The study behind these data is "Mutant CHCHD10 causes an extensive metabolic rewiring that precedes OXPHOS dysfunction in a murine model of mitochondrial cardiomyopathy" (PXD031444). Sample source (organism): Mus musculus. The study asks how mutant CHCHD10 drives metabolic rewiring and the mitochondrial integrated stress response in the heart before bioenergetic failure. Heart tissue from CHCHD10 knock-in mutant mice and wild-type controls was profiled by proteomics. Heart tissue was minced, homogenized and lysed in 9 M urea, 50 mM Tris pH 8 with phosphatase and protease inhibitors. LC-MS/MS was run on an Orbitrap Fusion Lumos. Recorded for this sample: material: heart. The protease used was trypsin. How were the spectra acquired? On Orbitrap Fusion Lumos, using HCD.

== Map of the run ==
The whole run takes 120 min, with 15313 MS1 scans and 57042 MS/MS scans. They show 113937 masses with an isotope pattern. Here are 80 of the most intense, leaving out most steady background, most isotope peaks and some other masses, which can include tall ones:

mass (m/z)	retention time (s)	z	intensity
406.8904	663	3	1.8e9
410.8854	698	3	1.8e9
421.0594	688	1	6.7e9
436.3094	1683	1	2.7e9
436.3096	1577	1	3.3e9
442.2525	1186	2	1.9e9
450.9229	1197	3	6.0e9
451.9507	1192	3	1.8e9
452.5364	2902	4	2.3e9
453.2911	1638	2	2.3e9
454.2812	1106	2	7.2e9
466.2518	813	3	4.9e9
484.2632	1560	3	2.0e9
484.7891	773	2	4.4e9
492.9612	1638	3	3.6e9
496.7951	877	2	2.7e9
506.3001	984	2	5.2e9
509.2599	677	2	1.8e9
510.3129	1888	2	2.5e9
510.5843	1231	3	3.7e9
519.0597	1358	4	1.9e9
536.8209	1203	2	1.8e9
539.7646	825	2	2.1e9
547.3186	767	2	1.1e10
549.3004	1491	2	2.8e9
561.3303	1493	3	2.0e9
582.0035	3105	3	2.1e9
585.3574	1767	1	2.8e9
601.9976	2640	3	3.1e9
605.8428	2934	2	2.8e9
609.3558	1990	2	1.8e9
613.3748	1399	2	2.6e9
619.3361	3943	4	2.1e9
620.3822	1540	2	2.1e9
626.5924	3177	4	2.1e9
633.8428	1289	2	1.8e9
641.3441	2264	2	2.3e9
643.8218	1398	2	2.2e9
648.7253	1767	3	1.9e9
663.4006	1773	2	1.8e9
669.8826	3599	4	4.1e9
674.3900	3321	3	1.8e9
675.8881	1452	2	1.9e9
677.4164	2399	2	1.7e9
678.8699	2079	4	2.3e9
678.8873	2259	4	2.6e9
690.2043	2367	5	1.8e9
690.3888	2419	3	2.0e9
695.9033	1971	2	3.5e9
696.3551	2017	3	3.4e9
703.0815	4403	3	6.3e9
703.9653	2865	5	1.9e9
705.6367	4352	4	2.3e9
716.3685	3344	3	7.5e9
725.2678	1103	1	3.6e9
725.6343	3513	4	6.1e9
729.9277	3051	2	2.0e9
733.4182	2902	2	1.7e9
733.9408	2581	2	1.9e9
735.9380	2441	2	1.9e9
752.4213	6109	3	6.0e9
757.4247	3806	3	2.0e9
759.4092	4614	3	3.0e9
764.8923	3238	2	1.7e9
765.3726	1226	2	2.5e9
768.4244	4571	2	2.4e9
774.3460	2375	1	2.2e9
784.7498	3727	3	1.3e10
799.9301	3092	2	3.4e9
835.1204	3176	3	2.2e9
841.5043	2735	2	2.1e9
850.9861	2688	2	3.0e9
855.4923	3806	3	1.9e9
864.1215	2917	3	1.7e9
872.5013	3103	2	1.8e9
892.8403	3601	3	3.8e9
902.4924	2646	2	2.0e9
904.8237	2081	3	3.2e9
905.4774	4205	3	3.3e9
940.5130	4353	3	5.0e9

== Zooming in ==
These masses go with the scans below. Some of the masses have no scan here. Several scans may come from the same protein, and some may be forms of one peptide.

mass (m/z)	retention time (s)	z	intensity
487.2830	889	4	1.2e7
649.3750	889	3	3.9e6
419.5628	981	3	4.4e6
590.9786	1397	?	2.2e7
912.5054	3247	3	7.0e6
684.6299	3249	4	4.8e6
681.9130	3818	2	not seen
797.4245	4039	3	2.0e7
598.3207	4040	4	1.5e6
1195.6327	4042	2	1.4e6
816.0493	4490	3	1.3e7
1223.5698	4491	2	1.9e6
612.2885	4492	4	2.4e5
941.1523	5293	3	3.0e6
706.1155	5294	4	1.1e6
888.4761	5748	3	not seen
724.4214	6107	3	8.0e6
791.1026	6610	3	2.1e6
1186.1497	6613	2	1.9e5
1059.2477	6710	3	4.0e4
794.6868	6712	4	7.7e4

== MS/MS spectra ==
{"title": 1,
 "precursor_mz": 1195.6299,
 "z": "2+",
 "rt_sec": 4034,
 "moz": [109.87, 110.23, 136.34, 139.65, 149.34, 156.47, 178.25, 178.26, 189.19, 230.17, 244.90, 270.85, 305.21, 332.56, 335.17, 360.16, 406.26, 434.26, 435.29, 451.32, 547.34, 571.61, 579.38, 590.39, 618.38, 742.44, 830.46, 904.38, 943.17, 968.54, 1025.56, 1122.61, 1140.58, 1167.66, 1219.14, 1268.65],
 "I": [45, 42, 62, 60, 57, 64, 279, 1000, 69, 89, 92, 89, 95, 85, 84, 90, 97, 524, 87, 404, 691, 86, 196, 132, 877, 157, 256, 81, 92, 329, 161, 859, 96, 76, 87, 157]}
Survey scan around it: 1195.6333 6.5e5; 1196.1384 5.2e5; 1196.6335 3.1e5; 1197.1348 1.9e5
Proposed peptide: (+304.21)-ELAPDFYQPGPEYQK(+304.21) (confident, 99%)
Source protein: Junctophilin-2 (Jph2, Q9ET78)
What each peak is: 451.32 y1, 579.38 y2, 742.44 y3, 968.54 y5, 1025.56 y6, 1122.61 y7, 434.26 b1, 547.34 b2, 618.38 b3, 830.46 b5, 1140.58 b7, 1268.65 b8, 406.26 a1, 590.39 a3, 360.16 internal PDF, 305.21 cleaved tag

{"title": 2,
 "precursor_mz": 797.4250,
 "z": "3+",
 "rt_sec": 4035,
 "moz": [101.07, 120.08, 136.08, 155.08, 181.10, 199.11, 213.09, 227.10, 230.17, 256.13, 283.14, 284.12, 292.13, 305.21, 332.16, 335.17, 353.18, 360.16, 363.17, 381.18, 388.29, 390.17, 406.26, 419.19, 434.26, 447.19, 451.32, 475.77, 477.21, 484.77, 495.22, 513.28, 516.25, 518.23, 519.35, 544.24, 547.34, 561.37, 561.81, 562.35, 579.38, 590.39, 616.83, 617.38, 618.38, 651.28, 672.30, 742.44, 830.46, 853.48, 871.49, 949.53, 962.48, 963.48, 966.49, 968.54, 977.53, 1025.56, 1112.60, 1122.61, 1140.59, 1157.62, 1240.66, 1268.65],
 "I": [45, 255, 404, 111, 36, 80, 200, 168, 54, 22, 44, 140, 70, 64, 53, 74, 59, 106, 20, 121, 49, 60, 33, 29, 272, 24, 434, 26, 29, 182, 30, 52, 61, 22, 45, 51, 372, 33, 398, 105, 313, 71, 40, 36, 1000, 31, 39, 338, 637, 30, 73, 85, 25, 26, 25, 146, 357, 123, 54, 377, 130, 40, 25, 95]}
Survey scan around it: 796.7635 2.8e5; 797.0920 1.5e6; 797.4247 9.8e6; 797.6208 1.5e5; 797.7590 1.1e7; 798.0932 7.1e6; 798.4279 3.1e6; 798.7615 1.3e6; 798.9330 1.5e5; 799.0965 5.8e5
Same neutral mass as scan 1, in a different charge state and at about the same time. Shared peaks include that scan's b7, b8, y1, y2, y3, y5, y6 and y7.
Proposed peptide: (+304.21)-ELAPDFYQPGPEYQK(+304.21) (confident, 99%)
Source protein: Junctophilin-2 (Jph2, Q9ET78)
What each peak is: 451.32 y1, 579.38 y2, 742.44 y3, 871.49 y4, 968.54 y5, 484.77 y5++, 1025.56 y6, 513.28 y6++, 1122.61 y7, 561.81 y7++, 434.26 b1, 547.34 b2, 618.38 b3, 830.46 b5, 977.53 b6, 1140.59 b7, 1268.65 b8, 561.37 y2-H2O, 562.35 y2-NH3, 853.48 y4-H2O, 475.77 y5-H2O++, 616.83 y8-H2O++, 406.26 a1, 519.35 a2, 590.39 a3, 949.53 a6, 1112.60 a7, 1240.66 a8, 155.08 internal PG, 199.11 internal PE-CO, 213.09 internal PD, 227.10 internal PE, 284.12 internal APD, 292.13 internal YQ, 360.16 internal PDF, 381.18 internal PGPE, 390.17 internal PEY, 447.19 internal GPEY, 518.23 internal PEYQ, 544.24 internal PGPEY, 651.28 internal PDFYQ, 672.30 internal PGPEYQ, 101.07 Imm-Q, 120.08 Imm-F, 136.08 Imm-Y, 305.21 cleaved tag

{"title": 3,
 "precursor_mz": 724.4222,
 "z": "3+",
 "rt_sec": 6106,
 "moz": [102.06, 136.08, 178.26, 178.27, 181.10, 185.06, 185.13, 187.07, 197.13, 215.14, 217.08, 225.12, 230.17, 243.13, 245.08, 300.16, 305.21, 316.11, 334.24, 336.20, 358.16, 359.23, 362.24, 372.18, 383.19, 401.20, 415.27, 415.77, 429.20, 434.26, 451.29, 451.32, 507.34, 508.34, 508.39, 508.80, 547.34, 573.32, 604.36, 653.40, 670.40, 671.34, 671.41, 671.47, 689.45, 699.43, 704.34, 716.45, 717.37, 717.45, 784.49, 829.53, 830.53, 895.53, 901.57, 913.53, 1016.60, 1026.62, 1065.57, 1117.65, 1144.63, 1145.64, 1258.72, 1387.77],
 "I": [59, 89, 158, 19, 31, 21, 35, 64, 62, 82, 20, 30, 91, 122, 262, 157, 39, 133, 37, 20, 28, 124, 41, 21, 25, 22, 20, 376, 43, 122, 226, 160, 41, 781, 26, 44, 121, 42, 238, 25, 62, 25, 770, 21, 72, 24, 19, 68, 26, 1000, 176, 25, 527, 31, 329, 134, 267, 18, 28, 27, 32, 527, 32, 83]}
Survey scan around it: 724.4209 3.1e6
Proposed peptide: (+304.21)-EIGLLADEIEIYGK(+304.21) (confident, 99%)
Source protein: Monofunctional C1-tetrahydrofolate synthase, mitochondrial (Mthfd1l, Q3V3R1)
What each peak is: 451.32 y1, 508.34 y2, 671.41 y3, 336.20 y3++, 784.49 y4, 913.53 y5, 1026.62 y6, 434.26 b1, 547.34 b2, 604.36 b3, 717.45 b4, 830.53 b5, 901.57 b6, 1016.60 b7, 1145.64 b8, 1258.72 b9, 1387.77 b10, 653.40 y3-H2O, 895.53 y5-H2O, 699.43 b4-H2O, 689.45 a4, 1117.65 a8, 185.13 internal LA, 187.07 internal AD, 215.14 internal EI-CO, 217.08 internal DE-CO, 225.12 internal EI-H2O, 243.13 internal EI, 245.08 internal DE, 300.16 internal LAD, 316.11 internal ADE, 358.16 internal DEI, 372.18 internal EIE, 429.20 internal LADE, 102.06 Imm-E, 136.08 Imm-Y, 305.21 cleaved tag

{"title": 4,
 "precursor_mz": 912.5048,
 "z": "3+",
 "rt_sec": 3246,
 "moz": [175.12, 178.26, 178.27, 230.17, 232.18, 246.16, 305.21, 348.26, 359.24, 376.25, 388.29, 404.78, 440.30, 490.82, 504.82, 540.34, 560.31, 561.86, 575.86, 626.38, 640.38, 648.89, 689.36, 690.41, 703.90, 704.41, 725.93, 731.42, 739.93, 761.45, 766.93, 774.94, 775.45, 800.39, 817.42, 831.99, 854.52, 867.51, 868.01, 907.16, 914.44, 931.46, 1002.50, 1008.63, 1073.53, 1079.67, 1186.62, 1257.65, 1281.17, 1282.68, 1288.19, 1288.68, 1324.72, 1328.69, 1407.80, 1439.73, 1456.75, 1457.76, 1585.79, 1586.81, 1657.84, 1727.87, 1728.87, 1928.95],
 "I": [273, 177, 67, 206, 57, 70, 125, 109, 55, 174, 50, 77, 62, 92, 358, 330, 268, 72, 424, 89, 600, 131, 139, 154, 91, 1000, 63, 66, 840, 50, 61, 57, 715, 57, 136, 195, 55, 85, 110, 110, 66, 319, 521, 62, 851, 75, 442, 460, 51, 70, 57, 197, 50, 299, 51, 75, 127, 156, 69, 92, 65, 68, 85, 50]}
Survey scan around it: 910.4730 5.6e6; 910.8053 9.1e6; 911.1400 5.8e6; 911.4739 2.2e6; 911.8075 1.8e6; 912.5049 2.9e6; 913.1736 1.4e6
Proposed peptide: (+304.21)-AK(+304.21)AEAAEQAALAANQESNIAR (confident, 99%)
Source protein: Junctophilin-2 (Jph2, Q9ET78)
What each peak is: 175.12 y1, 246.16 y2, 359.24 y3, 560.31 y5, 689.36 y6, 817.42 y7, 931.46 y8, 1002.50 y9, 1073.53 y10, 1186.62 y11, 1257.65 y12, 1328.69 y13, 1456.75 y14, 1585.79 y15, 1727.87 y17, 376.25 b1, 404.78 b2++, 440.30 b3++, 1008.63 b4, 504.82 b4++, 1079.67 b5, 540.34 b5++, 575.86 b6++, 640.38 b7++, 1407.80 b8, 704.41 b8++, 739.93 b9++, 775.45 b10++, 831.99 b11++, 867.51 b12++, 800.39 y7-NH3, 914.44 y8-NH3, 1439.73 y14-NH3, 731.42 b9-NH3++, 766.93 b10-NH3++, 348.26 a1, 305.21 cleaved tag, 868.01 b12++ iso1, 1457.76 y14 iso1, 1728.87 y17 iso1

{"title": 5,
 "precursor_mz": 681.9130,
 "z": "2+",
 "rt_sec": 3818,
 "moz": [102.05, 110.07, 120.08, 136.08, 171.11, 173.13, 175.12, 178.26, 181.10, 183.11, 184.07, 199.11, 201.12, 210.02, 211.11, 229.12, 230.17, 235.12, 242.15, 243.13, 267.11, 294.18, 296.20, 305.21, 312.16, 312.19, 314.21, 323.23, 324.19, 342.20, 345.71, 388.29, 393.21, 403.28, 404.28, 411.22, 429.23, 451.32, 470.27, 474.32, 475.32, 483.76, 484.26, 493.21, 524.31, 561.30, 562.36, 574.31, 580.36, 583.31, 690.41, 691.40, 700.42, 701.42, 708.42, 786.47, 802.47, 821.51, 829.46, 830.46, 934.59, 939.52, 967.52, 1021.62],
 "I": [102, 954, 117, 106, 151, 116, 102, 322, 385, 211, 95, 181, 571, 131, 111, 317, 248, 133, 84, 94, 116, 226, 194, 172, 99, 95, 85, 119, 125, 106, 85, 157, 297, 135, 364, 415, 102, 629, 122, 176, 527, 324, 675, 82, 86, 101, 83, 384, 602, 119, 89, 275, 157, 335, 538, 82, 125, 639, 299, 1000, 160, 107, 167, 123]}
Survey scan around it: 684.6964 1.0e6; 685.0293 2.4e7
Proposed peptide: EVLSLLQEK(+304.21) (confident, 99%)
Source protein: Monofunctional C1-tetrahydrofolate synthase, mitochondrial (Mthfd1l, Q3V3R1)
What each peak is: 451.32 y1, 580.36 y2, 708.42 y3, 821.51 y4, 934.59 y5, 1021.62 y6, 229.12 b2, 342.20 b3, 429.23 b4, 562.36 y2-H2O, 690.41 y3-H2O, 691.40 y3-NH3, 211.11 b2-H2O, 324.19 b3-H2O, 411.22 b4-H2O, 524.31 b5-H2O, 102.05 a1, 201.12 a2, 314.21 a3, 305.21 cleaved tag

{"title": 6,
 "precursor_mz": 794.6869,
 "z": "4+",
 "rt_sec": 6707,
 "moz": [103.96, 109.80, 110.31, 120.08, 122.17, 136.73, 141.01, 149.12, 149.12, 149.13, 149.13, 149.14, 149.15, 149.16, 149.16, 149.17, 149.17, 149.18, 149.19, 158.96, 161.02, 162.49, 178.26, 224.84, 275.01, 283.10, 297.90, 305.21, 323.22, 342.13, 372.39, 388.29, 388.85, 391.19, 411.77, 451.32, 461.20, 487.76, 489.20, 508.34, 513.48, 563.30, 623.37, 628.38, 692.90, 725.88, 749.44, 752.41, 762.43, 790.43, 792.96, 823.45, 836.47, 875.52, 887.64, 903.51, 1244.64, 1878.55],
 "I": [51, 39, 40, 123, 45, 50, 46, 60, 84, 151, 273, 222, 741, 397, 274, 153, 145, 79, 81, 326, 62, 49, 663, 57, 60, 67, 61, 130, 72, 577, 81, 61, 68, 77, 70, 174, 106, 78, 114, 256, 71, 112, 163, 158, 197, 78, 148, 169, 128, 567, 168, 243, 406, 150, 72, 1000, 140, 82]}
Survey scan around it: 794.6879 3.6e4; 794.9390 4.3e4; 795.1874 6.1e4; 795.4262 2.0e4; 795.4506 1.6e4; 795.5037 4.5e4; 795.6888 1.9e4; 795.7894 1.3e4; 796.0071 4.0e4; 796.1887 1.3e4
Proposed peptide: (+304.21)-EELGGLPEDFLSSLEK(+304.21)AEDGK(+304.21) (confident, 99%)
Source protein: Thimet oligopeptidase (Thop1, Q8C1A5)
What each peak is: 451.32 y1, 508.34 y2, 623.37 y3, 752.41 y4, 823.45 y5, 628.38 y6++, 692.90 y7++, 749.44 y8++, 792.96 y9++, 836.47 y10++, 563.30 b2, 790.43 b5, 903.51 b6, 1244.64 b9, 762.43 a5, 342.13 internal PED, 489.20 internal PEDF, 120.08 Imm-F, 305.21 cleaved tag

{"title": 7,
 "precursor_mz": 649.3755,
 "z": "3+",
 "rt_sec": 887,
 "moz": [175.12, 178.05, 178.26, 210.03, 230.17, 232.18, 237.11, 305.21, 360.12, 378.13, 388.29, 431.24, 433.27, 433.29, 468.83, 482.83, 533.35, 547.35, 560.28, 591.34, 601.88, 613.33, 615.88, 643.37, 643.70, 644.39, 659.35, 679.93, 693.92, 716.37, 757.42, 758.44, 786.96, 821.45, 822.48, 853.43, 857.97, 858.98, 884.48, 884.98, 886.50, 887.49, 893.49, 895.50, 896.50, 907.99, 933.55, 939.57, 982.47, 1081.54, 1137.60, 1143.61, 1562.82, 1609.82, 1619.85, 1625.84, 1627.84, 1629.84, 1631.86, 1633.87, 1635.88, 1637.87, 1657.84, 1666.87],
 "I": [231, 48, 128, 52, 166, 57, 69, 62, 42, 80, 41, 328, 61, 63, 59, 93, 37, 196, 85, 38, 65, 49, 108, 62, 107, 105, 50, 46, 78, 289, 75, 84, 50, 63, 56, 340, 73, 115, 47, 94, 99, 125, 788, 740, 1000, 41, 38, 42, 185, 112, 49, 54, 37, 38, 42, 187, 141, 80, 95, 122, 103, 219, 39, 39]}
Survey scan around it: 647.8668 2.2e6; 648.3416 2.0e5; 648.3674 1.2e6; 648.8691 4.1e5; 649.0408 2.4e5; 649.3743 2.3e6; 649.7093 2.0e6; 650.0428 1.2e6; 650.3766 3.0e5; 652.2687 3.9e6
Proposed peptide: (+304.21)-QK(+304.21)VEHGVEGAQR (confident, 99%)
Source protein: Junctophilin-2 (Jph2, Q9ET78)
What each peak is: 175.12 y1, 431.24 y4, 560.28 y5, 659.35 y6, 716.37 y7, 853.43 y8, 982.47 y9, 1081.54 y10, 757.42 y11++, 433.27 b1, 433.29 b2++, 482.83 b3++, 547.35 b4++, 615.88 b5++, 644.39 b6++, 693.92 b7++, 758.44 b8++, 786.96 b9++, 822.48 b10++, 886.50 b11++, 643.37 prec-H2O+++, 643.70 prec-NH3+++, 305.21 cleaved tag

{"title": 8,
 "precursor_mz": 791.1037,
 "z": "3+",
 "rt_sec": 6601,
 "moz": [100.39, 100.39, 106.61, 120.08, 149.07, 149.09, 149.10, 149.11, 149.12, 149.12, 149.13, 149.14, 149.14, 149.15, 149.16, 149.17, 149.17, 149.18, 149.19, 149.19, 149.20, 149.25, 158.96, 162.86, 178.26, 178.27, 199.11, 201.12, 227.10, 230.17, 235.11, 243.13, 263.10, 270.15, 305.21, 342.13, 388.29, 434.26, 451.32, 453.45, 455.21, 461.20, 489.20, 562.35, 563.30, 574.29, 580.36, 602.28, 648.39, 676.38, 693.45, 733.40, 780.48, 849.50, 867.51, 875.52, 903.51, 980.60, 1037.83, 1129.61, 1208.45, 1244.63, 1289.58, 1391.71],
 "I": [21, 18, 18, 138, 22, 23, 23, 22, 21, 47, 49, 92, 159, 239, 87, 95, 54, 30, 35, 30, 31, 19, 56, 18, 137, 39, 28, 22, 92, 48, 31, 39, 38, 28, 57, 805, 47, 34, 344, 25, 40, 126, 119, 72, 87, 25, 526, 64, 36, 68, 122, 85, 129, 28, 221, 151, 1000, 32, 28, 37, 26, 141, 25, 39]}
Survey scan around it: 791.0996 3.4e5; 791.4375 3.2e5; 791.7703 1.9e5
Compared with scan 6, the neutral mass is about 804.43 Da lighter. Shared peaks include scan 6's b2, b6, b9 and y1.
Proposed peptide: (+304.21)-EELGGLPEDFLSSLEK(+304.21) (confident, 99%)
Source protein: Thimet oligopeptidase (Thop1, Q8C1A5)
What each peak is: 451.32 y1, 580.36 y2, 693.45 y3, 780.48 y4, 867.51 y5, 980.60 y6, 434.26 b1, 563.30 b2, 676.38 b3, 733.40 b4, 903.51 b6, 1129.61 b8, 1244.63 b9, 1391.71 b10, 562.35 y2-H2O, 849.50 y5-H2O, 648.39 a3, 875.52 a6, 199.11 internal PE-CO, 201.12 internal LS, 227.10 internal PE, 235.11 internal DF-CO, 243.13 internal EL, 263.10 internal DF, 342.13 internal PED, 455.21 internal LPED, 489.20 internal PEDF, 602.28 internal PEDFL, 120.08 Imm-F, 305.21 cleaved tag

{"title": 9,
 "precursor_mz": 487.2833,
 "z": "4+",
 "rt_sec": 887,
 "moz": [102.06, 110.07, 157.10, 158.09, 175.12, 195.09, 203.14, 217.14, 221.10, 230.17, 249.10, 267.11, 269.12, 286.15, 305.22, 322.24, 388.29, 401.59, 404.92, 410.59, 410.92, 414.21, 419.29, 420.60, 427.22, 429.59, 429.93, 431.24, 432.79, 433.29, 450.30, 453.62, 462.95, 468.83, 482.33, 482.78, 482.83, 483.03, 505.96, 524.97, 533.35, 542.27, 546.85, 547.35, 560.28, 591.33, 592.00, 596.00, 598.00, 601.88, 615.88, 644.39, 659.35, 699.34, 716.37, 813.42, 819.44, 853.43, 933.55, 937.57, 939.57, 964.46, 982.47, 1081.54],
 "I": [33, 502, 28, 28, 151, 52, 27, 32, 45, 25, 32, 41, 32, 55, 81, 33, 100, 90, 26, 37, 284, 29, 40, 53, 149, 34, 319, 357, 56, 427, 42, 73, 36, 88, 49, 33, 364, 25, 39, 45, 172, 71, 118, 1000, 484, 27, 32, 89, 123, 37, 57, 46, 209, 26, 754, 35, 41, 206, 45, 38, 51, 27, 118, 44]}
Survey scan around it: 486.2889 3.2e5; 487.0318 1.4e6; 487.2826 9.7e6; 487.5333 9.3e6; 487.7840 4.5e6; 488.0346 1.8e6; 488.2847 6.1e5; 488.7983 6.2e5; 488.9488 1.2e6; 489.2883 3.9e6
The same neutral mass as scan 7, at another charge and at about the same time. Recurring here: that scan's y1, y4, y5, y6, y7, y8, y9 and y10.
Proposed peptide: (+304.21)-QK(+304.21)VEHGVEGAQR (confident, 99%)
Source protein: Junctophilin-2 (Jph2, Q9ET78)
What each peak is: 175.12 y1, 431.24 y4, 560.28 y5, 659.35 y6, 716.37 y7, 853.43 y8, 427.22 y8++, 982.47 y9, 1081.54 y10, 433.29 b2++, 482.83 b3++, 547.35 b4++, 615.88 b5++, 410.92 b5+++, 644.39 b6++, 429.93 b6+++, 462.95 b7+++, 505.96 b8+++, 524.97 b9+++, 158.09 y1-NH3, 286.15 y2-NH3, 414.21 y4-NH3, 542.27 y5-H2O, 699.34 y7-NH3, 964.46 y9-H2O, 482.78 prec-H2O++++, 483.03 prec-NH3++++, 157.10 internal GV, 195.09 internal HG, 249.10 internal EH-H2O, 267.11 internal EH, 102.06 Imm-E, 110.07 Imm-H, 305.22 cleaved tag

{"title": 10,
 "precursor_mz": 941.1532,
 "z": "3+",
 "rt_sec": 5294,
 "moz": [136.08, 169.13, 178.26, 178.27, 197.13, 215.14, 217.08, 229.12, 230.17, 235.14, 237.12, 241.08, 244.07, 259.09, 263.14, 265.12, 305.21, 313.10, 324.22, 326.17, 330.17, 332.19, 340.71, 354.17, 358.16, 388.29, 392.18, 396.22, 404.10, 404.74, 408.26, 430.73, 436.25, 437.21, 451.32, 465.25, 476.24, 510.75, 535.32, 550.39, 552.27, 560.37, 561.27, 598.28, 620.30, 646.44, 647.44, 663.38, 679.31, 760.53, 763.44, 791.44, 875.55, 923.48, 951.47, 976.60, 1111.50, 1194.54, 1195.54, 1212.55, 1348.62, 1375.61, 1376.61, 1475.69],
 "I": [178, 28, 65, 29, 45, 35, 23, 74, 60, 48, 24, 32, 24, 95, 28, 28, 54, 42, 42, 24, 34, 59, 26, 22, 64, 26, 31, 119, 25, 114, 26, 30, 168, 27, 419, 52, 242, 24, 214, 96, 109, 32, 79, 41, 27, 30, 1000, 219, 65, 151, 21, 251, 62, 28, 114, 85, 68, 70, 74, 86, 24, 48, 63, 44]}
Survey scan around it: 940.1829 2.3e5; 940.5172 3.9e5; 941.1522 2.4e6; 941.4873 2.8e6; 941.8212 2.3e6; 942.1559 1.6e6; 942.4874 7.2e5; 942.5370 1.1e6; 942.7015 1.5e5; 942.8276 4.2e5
Proposed peptide: (+304.21)-MVQQC(+57.02)C(+57.02)TYVEEITDLPVK(+304.21) (confident, 99%)
Source protein: 26S proteasome non-ATPase regulatory subunit 12 (Psmd12, Q9D8W5)
What each peak is: 451.32 y1, 550.39 y2, 647.44 y3, 324.22 y3++, 760.53 y4, 875.55 y5, 976.60 y6, 436.25 b1, 535.32 b2, 663.38 b3, 791.44 b4, 951.47 b5, 1111.50 b6, 1212.55 b7, 1375.61 b8, 1194.54 b7-H2O, 408.26 a1, 763.44 a4, 169.13 internal PV-CO, 197.13 internal PV, 215.14 internal IT, 217.08 internal TD, 229.12 internal VE, 235.14 internal YV-CO, 237.12 internal TY-CO, 241.08 internal EE-H2O, 259.09 internal EE, 263.14 internal YV, 265.12 internal TY, 326.17 internal DLP, 330.17 internal ITD, 358.16 internal VEE, 392.18 internal YVE, 136.08 Imm-Y, 305.21 cleaved tag, 1195.54 b7-H2O iso1, 1376.61 b8 iso1

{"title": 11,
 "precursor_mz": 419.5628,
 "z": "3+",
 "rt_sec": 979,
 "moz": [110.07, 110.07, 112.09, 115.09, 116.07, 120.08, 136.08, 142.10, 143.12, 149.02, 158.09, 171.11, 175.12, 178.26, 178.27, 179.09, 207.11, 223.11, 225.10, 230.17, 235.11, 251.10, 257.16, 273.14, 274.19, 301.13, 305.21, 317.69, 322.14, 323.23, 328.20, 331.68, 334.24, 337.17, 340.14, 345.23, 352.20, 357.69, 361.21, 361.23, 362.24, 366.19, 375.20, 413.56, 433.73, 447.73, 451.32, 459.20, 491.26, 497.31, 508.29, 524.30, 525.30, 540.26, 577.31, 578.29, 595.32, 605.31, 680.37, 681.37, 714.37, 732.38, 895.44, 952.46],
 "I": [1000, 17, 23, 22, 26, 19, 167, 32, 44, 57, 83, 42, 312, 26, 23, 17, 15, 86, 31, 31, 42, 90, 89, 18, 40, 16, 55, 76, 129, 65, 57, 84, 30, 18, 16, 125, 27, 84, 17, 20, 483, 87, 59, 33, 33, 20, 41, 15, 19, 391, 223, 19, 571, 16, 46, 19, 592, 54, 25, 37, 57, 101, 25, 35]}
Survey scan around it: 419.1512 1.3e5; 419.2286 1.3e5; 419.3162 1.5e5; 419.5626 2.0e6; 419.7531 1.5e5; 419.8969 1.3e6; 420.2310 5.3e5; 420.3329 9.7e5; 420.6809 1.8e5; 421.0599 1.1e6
Proposed peptide: (+304.21)-GYHSYAVR (confident, 99%)
Source protein: Junctophilin-2 (Jph2, Q9ET78)
What each peak is: 175.12 y1, 274.19 y2, 345.23 y3, 508.29 y4, 595.32 y5, 732.38 y6, 895.44 y7, 362.24 b1, 525.30 b2, 331.68 b3++, 375.20 b4++, 158.09 y1-NH3, 257.16 y2-NH3, 328.20 y3-NH3, 491.26 y4-NH3, 577.31 y5-H2O, 578.29 y5-NH3, 714.37 y6-H2O, 357.69 y6-H2O++, 366.19 b4-H2O++, 447.73 b5-H2O++, 334.24 a1, 497.31 a2, 413.56 prec-H2O+++, 143.12 internal AV-CO, 171.11 internal AV, 207.11 internal YA-CO, 223.11 internal SY-CO, 225.10 internal HS, 235.11 internal YA, 251.10 internal SY, 273.14 internal YH-CO, 301.13 internal YH, 322.14 internal SYA, 459.20 internal HSYA, 110.07 Imm-H, 112.09 Imm-R-NH3, 136.08 Imm-Y, 305.21 cleaved tag

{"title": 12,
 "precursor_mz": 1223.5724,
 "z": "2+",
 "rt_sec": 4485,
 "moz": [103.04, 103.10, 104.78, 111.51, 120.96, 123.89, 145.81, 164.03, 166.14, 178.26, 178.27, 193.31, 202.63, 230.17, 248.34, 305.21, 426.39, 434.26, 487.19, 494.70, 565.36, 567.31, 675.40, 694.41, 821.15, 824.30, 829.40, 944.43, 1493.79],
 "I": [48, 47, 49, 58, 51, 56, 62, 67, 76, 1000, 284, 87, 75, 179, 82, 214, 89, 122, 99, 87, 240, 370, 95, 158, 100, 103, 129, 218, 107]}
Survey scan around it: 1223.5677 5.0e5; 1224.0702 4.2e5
Proposed peptide: (+304.21)-FDFDDGGAYC(+57.02)GGWEGGK(+304.21) (fairly confident, 90%)
Source protein: Junctophilin-2 (Jph2, Q9ET78)
What each peak is: 565.36 y3, 694.41 y4, 567.31 b2, 829.40 b4, 944.43 b5, 305.21 cleaved tag

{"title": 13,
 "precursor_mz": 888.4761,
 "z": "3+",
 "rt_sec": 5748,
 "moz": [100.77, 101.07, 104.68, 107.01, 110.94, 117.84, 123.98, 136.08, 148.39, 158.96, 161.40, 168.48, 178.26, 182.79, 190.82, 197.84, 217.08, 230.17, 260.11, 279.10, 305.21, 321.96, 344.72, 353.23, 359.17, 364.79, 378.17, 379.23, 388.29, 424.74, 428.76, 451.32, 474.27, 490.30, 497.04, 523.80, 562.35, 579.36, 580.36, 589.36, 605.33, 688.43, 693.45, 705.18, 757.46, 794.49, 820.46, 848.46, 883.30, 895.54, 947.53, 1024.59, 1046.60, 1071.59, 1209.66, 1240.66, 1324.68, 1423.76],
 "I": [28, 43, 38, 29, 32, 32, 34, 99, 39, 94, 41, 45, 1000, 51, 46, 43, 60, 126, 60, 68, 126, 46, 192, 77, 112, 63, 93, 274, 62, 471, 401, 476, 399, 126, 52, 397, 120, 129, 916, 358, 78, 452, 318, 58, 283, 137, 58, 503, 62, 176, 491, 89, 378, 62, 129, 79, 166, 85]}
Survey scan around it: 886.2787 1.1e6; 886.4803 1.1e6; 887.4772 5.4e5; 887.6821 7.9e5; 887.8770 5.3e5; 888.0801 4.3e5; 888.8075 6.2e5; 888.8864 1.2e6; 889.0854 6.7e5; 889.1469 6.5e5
Proposed peptide: (+304.21)-ANVVC(+57.02)VVYDVSEETTIEK(+304.21) (confident, 99%)
Source protein: Mitochondrial Rho GTPase 2 (Rhot2, Q8JZN7)
What each peak is: 451.32 y1, 580.36 y2, 693.45 y3, 794.49 y4, 895.54 y5, 1024.59 y6, 1240.66 y8, 490.30 b2, 589.36 b3, 688.43 b4, 848.46 b5, 947.53 b6, 1046.60 b7, 1209.66 b8, 1324.68 b9, 1423.76 b10, 562.35 y2-H2O, 820.46 a5, 217.08 internal SE, 260.11 internal VC(+57.02), 279.10 internal YD, 359.17 internal VVC(+57.02), 378.17 internal VYD, 136.08 Imm-Y, 305.21 cleaved tag

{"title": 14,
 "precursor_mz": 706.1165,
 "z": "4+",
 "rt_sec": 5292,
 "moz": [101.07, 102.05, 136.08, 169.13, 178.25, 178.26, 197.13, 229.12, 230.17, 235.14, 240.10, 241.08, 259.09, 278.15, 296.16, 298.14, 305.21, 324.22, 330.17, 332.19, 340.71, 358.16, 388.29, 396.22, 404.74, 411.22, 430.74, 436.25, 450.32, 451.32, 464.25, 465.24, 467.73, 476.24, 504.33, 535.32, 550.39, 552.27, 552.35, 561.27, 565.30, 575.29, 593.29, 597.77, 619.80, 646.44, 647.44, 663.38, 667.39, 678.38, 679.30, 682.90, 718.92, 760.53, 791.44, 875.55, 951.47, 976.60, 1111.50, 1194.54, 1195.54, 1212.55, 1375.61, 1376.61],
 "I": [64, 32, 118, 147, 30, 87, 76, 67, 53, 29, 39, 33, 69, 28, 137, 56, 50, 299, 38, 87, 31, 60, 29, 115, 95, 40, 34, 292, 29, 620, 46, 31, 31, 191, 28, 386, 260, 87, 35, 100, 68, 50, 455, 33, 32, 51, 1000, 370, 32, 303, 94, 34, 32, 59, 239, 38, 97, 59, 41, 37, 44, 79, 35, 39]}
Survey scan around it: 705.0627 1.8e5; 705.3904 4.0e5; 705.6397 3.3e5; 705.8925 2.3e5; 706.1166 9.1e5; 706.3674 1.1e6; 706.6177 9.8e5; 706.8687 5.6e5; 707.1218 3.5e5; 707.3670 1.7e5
The same neutral mass as scan 10, at another charge and at about the same time. Shared peaks include that scan's b8, y1, y2, y3, y3++, y4, y5 and y6.
Proposed peptide: (+304.21)-MVQQC(+57.02)C(+57.02)TYVEEITDLPVK(+304.21) (confident, 99%)
Source protein: 26S proteasome non-ATPase regulatory subunit 12 (Psmd12, Q9D8W5)
What each peak is: 451.32 y1, 550.39 y2, 647.44 y3, 324.22 y3++, 760.53 y4, 875.55 y5, 976.60 y6, 436.25 b1, 535.32 b2, 663.38 b3, 791.44 b4, 951.47 b5, 1111.50 b6, 1212.55 b7, 1375.61 b8, 1194.54 b7-H2O, 169.13 internal PV-CO, 197.13 internal PV, 229.12 internal VE, 241.08 internal EE-H2O, 259.09 internal EE, 330.17 internal ITD, 358.16 internal VEE, 101.07 Imm-Q, 102.05 Imm-E, 136.08 Imm-Y, 305.21 cleaved tag, 1195.54 b7-H2O iso1, 1376.61 b8 iso1

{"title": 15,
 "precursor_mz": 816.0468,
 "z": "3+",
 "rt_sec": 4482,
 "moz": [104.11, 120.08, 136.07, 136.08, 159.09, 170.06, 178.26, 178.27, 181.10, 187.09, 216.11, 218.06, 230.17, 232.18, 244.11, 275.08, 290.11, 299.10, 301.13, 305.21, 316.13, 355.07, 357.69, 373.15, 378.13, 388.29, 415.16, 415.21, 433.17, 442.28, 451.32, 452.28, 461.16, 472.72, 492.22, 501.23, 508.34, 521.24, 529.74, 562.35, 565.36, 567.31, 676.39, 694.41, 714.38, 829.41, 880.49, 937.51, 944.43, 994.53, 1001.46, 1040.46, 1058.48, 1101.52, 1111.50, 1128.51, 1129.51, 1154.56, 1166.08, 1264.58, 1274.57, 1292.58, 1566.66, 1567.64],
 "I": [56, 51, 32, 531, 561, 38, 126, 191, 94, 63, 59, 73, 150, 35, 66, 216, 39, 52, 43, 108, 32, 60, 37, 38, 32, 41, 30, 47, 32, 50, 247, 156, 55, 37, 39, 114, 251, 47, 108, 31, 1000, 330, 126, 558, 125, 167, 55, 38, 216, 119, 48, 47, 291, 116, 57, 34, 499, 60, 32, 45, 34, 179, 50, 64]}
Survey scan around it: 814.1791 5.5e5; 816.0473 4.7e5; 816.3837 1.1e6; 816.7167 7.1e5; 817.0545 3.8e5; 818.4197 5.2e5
Same neutral mass as scan 12, in a different charge state and at about the same time. The peaks in common include that scan's b2, b4, b5, y3 and y4.
Proposed peptide: (+304.21)-FDFDDGGAYC(+57.02)GGWEGGK(+304.21) (confident, 99%)
Source protein: Junctophilin-2 (Jph2, Q9ET78)
What each peak is: 451.32 y1, 508.34 y2, 565.36 y3, 694.41 y4, 880.49 y5, 937.51 y6, 994.53 y7, 1154.56 y8, 452.28 b1, 567.31 b2, 714.38 b3, 829.41 b4, 944.43 b5, 1001.46 b6, 1058.48 b7, 1129.51 b8, 1292.58 b9, 1566.66 b12, 676.39 y4-H2O, 1040.46 b7-H2O, 1111.50 b8-H2O, 1274.57 b9-H2O, 1101.52 a8, 1264.58 a9, 216.11 internal GW-CO, 218.06 internal C(+57.02)G, 244.11 internal GW, 275.08 internal C(+57.02)GG, 301.13 internal GGW, 316.13 internal WE, 373.15 internal GWE, 378.13 internal DFD, 461.16 internal C(+57.02)GGW, 120.08 Imm-F, 136.08 Imm-Y, 159.09 Imm-W, 305.21 cleaved tag

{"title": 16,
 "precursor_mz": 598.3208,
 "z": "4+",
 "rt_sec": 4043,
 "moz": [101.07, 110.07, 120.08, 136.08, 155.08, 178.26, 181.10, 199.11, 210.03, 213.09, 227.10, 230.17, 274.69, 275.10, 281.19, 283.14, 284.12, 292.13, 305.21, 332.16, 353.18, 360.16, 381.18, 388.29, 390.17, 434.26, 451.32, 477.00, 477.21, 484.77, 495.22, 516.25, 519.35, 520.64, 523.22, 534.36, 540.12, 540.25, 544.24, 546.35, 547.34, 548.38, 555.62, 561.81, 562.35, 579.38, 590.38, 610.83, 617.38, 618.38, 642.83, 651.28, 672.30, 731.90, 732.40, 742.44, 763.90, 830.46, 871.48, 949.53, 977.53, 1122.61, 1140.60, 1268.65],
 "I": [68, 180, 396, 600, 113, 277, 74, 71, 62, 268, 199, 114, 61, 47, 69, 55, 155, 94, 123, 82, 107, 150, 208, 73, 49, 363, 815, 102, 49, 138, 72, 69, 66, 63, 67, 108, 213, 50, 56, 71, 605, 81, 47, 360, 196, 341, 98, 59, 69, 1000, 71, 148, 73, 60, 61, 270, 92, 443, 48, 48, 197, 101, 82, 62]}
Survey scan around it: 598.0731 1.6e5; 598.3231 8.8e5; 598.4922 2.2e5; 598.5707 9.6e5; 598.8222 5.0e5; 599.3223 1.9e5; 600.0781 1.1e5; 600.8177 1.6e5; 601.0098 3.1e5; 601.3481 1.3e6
The same neutral mass as scan 2, at another charge and at about the same time. Shared peaks include that scan's b8, y1, y2, y3, y4, y5++, y7 and y7++.
Proposed peptide: (+304.21)-ELAPDFYQPGPEYQK(+304.21) (confident, 99%)
Source protein: Junctophilin-2 (Jph2, Q9ET78)
What each peak is: 451.32 y1, 579.38 y2, 742.44 y3, 871.48 y4, 484.77 y5++, 1122.61 y7, 561.81 y7++, 434.26 b1, 547.34 b2, 618.38 b3, 830.46 b5, 977.53 b6, 1140.60 b7, 1268.65 b8, 562.35 y2-NH3, 519.35 a2, 590.38 a3, 949.53 a6, 155.08 internal PG, 199.11 internal PE-CO, 213.09 internal PD, 227.10 internal PE, 284.12 internal APD, 292.13 internal YQ, 360.16 internal PDF, 381.18 internal PGPE, 390.17 internal PEY, 523.22 internal PDFY, 544.24 internal PGPEY, 651.28 internal PDFYQ, 672.30 internal PGPEYQ, 101.07 Imm-Q, 120.08 Imm-F, 136.08 Imm-Y, 305.21 cleaved tag

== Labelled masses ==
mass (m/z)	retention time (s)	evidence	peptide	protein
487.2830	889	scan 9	(+304.21)-QK(+304.21)VEHGVEGAQR	Jph2
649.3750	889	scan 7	(+304.21)-QK(+304.21)VEHGVEGAQR	Jph2
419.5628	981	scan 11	(+304.21)-GYHSYAVR	Jph2
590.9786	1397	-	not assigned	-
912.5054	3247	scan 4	(+304.21)-AK(+304.21)AEAAEQAALAANQESNIAR	Jph2
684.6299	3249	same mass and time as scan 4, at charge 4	(+304.21)-AK(+304.21)AEAAEQAALAANQESNIAR	Jph2
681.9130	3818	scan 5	EVLSLLQEK(+304.21)	Mthfd1l
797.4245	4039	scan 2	(+304.21)-ELAPDFYQPGPEYQK(+304.21)	Jph2
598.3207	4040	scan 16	(+304.21)-ELAPDFYQPGPEYQK(+304.21)	Jph2
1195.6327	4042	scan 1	(+304.21)-ELAPDFYQPGPEYQK(+304.21)	Jph2
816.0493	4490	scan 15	(+304.21)-FDFDDGGAYC(+57.02)GGWEGGK(+304.21)	Jph2
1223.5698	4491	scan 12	(+304.21)-FDFDDGGAYC(+57.02)GGWEGGK(+304.21)	Jph2
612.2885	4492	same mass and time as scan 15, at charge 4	(+304.21)-FDFDDGGAYC(+57.02)GGWEGGK(+304.21)	Jph2
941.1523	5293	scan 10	(+304.21)-MVQQC(+57.02)C(+57.02)TYVEEITDLPVK(+304.21)	Psmd12
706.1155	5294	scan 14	(+304.21)-MVQQC(+57.02)C(+57.02)TYVEEITDLPVK(+304.21)	Psmd12
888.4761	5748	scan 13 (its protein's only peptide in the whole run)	(+304.21)-ANVVC(+57.02)VVYDVSEETTIEK(+304.21)	Rhot2 (rests on one peptide)
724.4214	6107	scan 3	(+304.21)-EIGLLADEIEIYGK(+304.21)	Mthfd1l
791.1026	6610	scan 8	(+304.21)-EELGGLPEDFLSSLEK(+304.21)	Thop1
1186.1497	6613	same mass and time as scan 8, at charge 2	(+304.21)-EELGGLPEDFLSSLEK(+304.21)	Thop1
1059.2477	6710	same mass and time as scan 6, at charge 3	(+304.21)-EELGGLPEDFLSSLEK(+304.21)AEDGK(+304.21)	Thop1
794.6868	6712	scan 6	(+304.21)-EELGGLPEDFLSSLEK(+304.21)AEDGK(+304.21)	Thop1

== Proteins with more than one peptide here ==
- Scans 1, 2, 4, 7, 9, 11, 12, 15 and 16: 5 peptides of Junctophilin-2 (Jph2, Q9ET78). These scans cover residues 6-22, 358-369, 390-410, 415-429 and 558-565 of its 696 residues.
- Scans 3 and 5: 2 peptides of Monofunctional C1-tetrahydrofolate synthase, mitochondrial (Mthfd1l, Q3V3R1). These scans cover residues 83-91 and 379-392 of its 977 residues.
- Scans 6 and 8: 2 peptides of Thimet oligopeptidase (Thop1, Q8C1A5). These scans cover residues 194-214 of its 687 residues.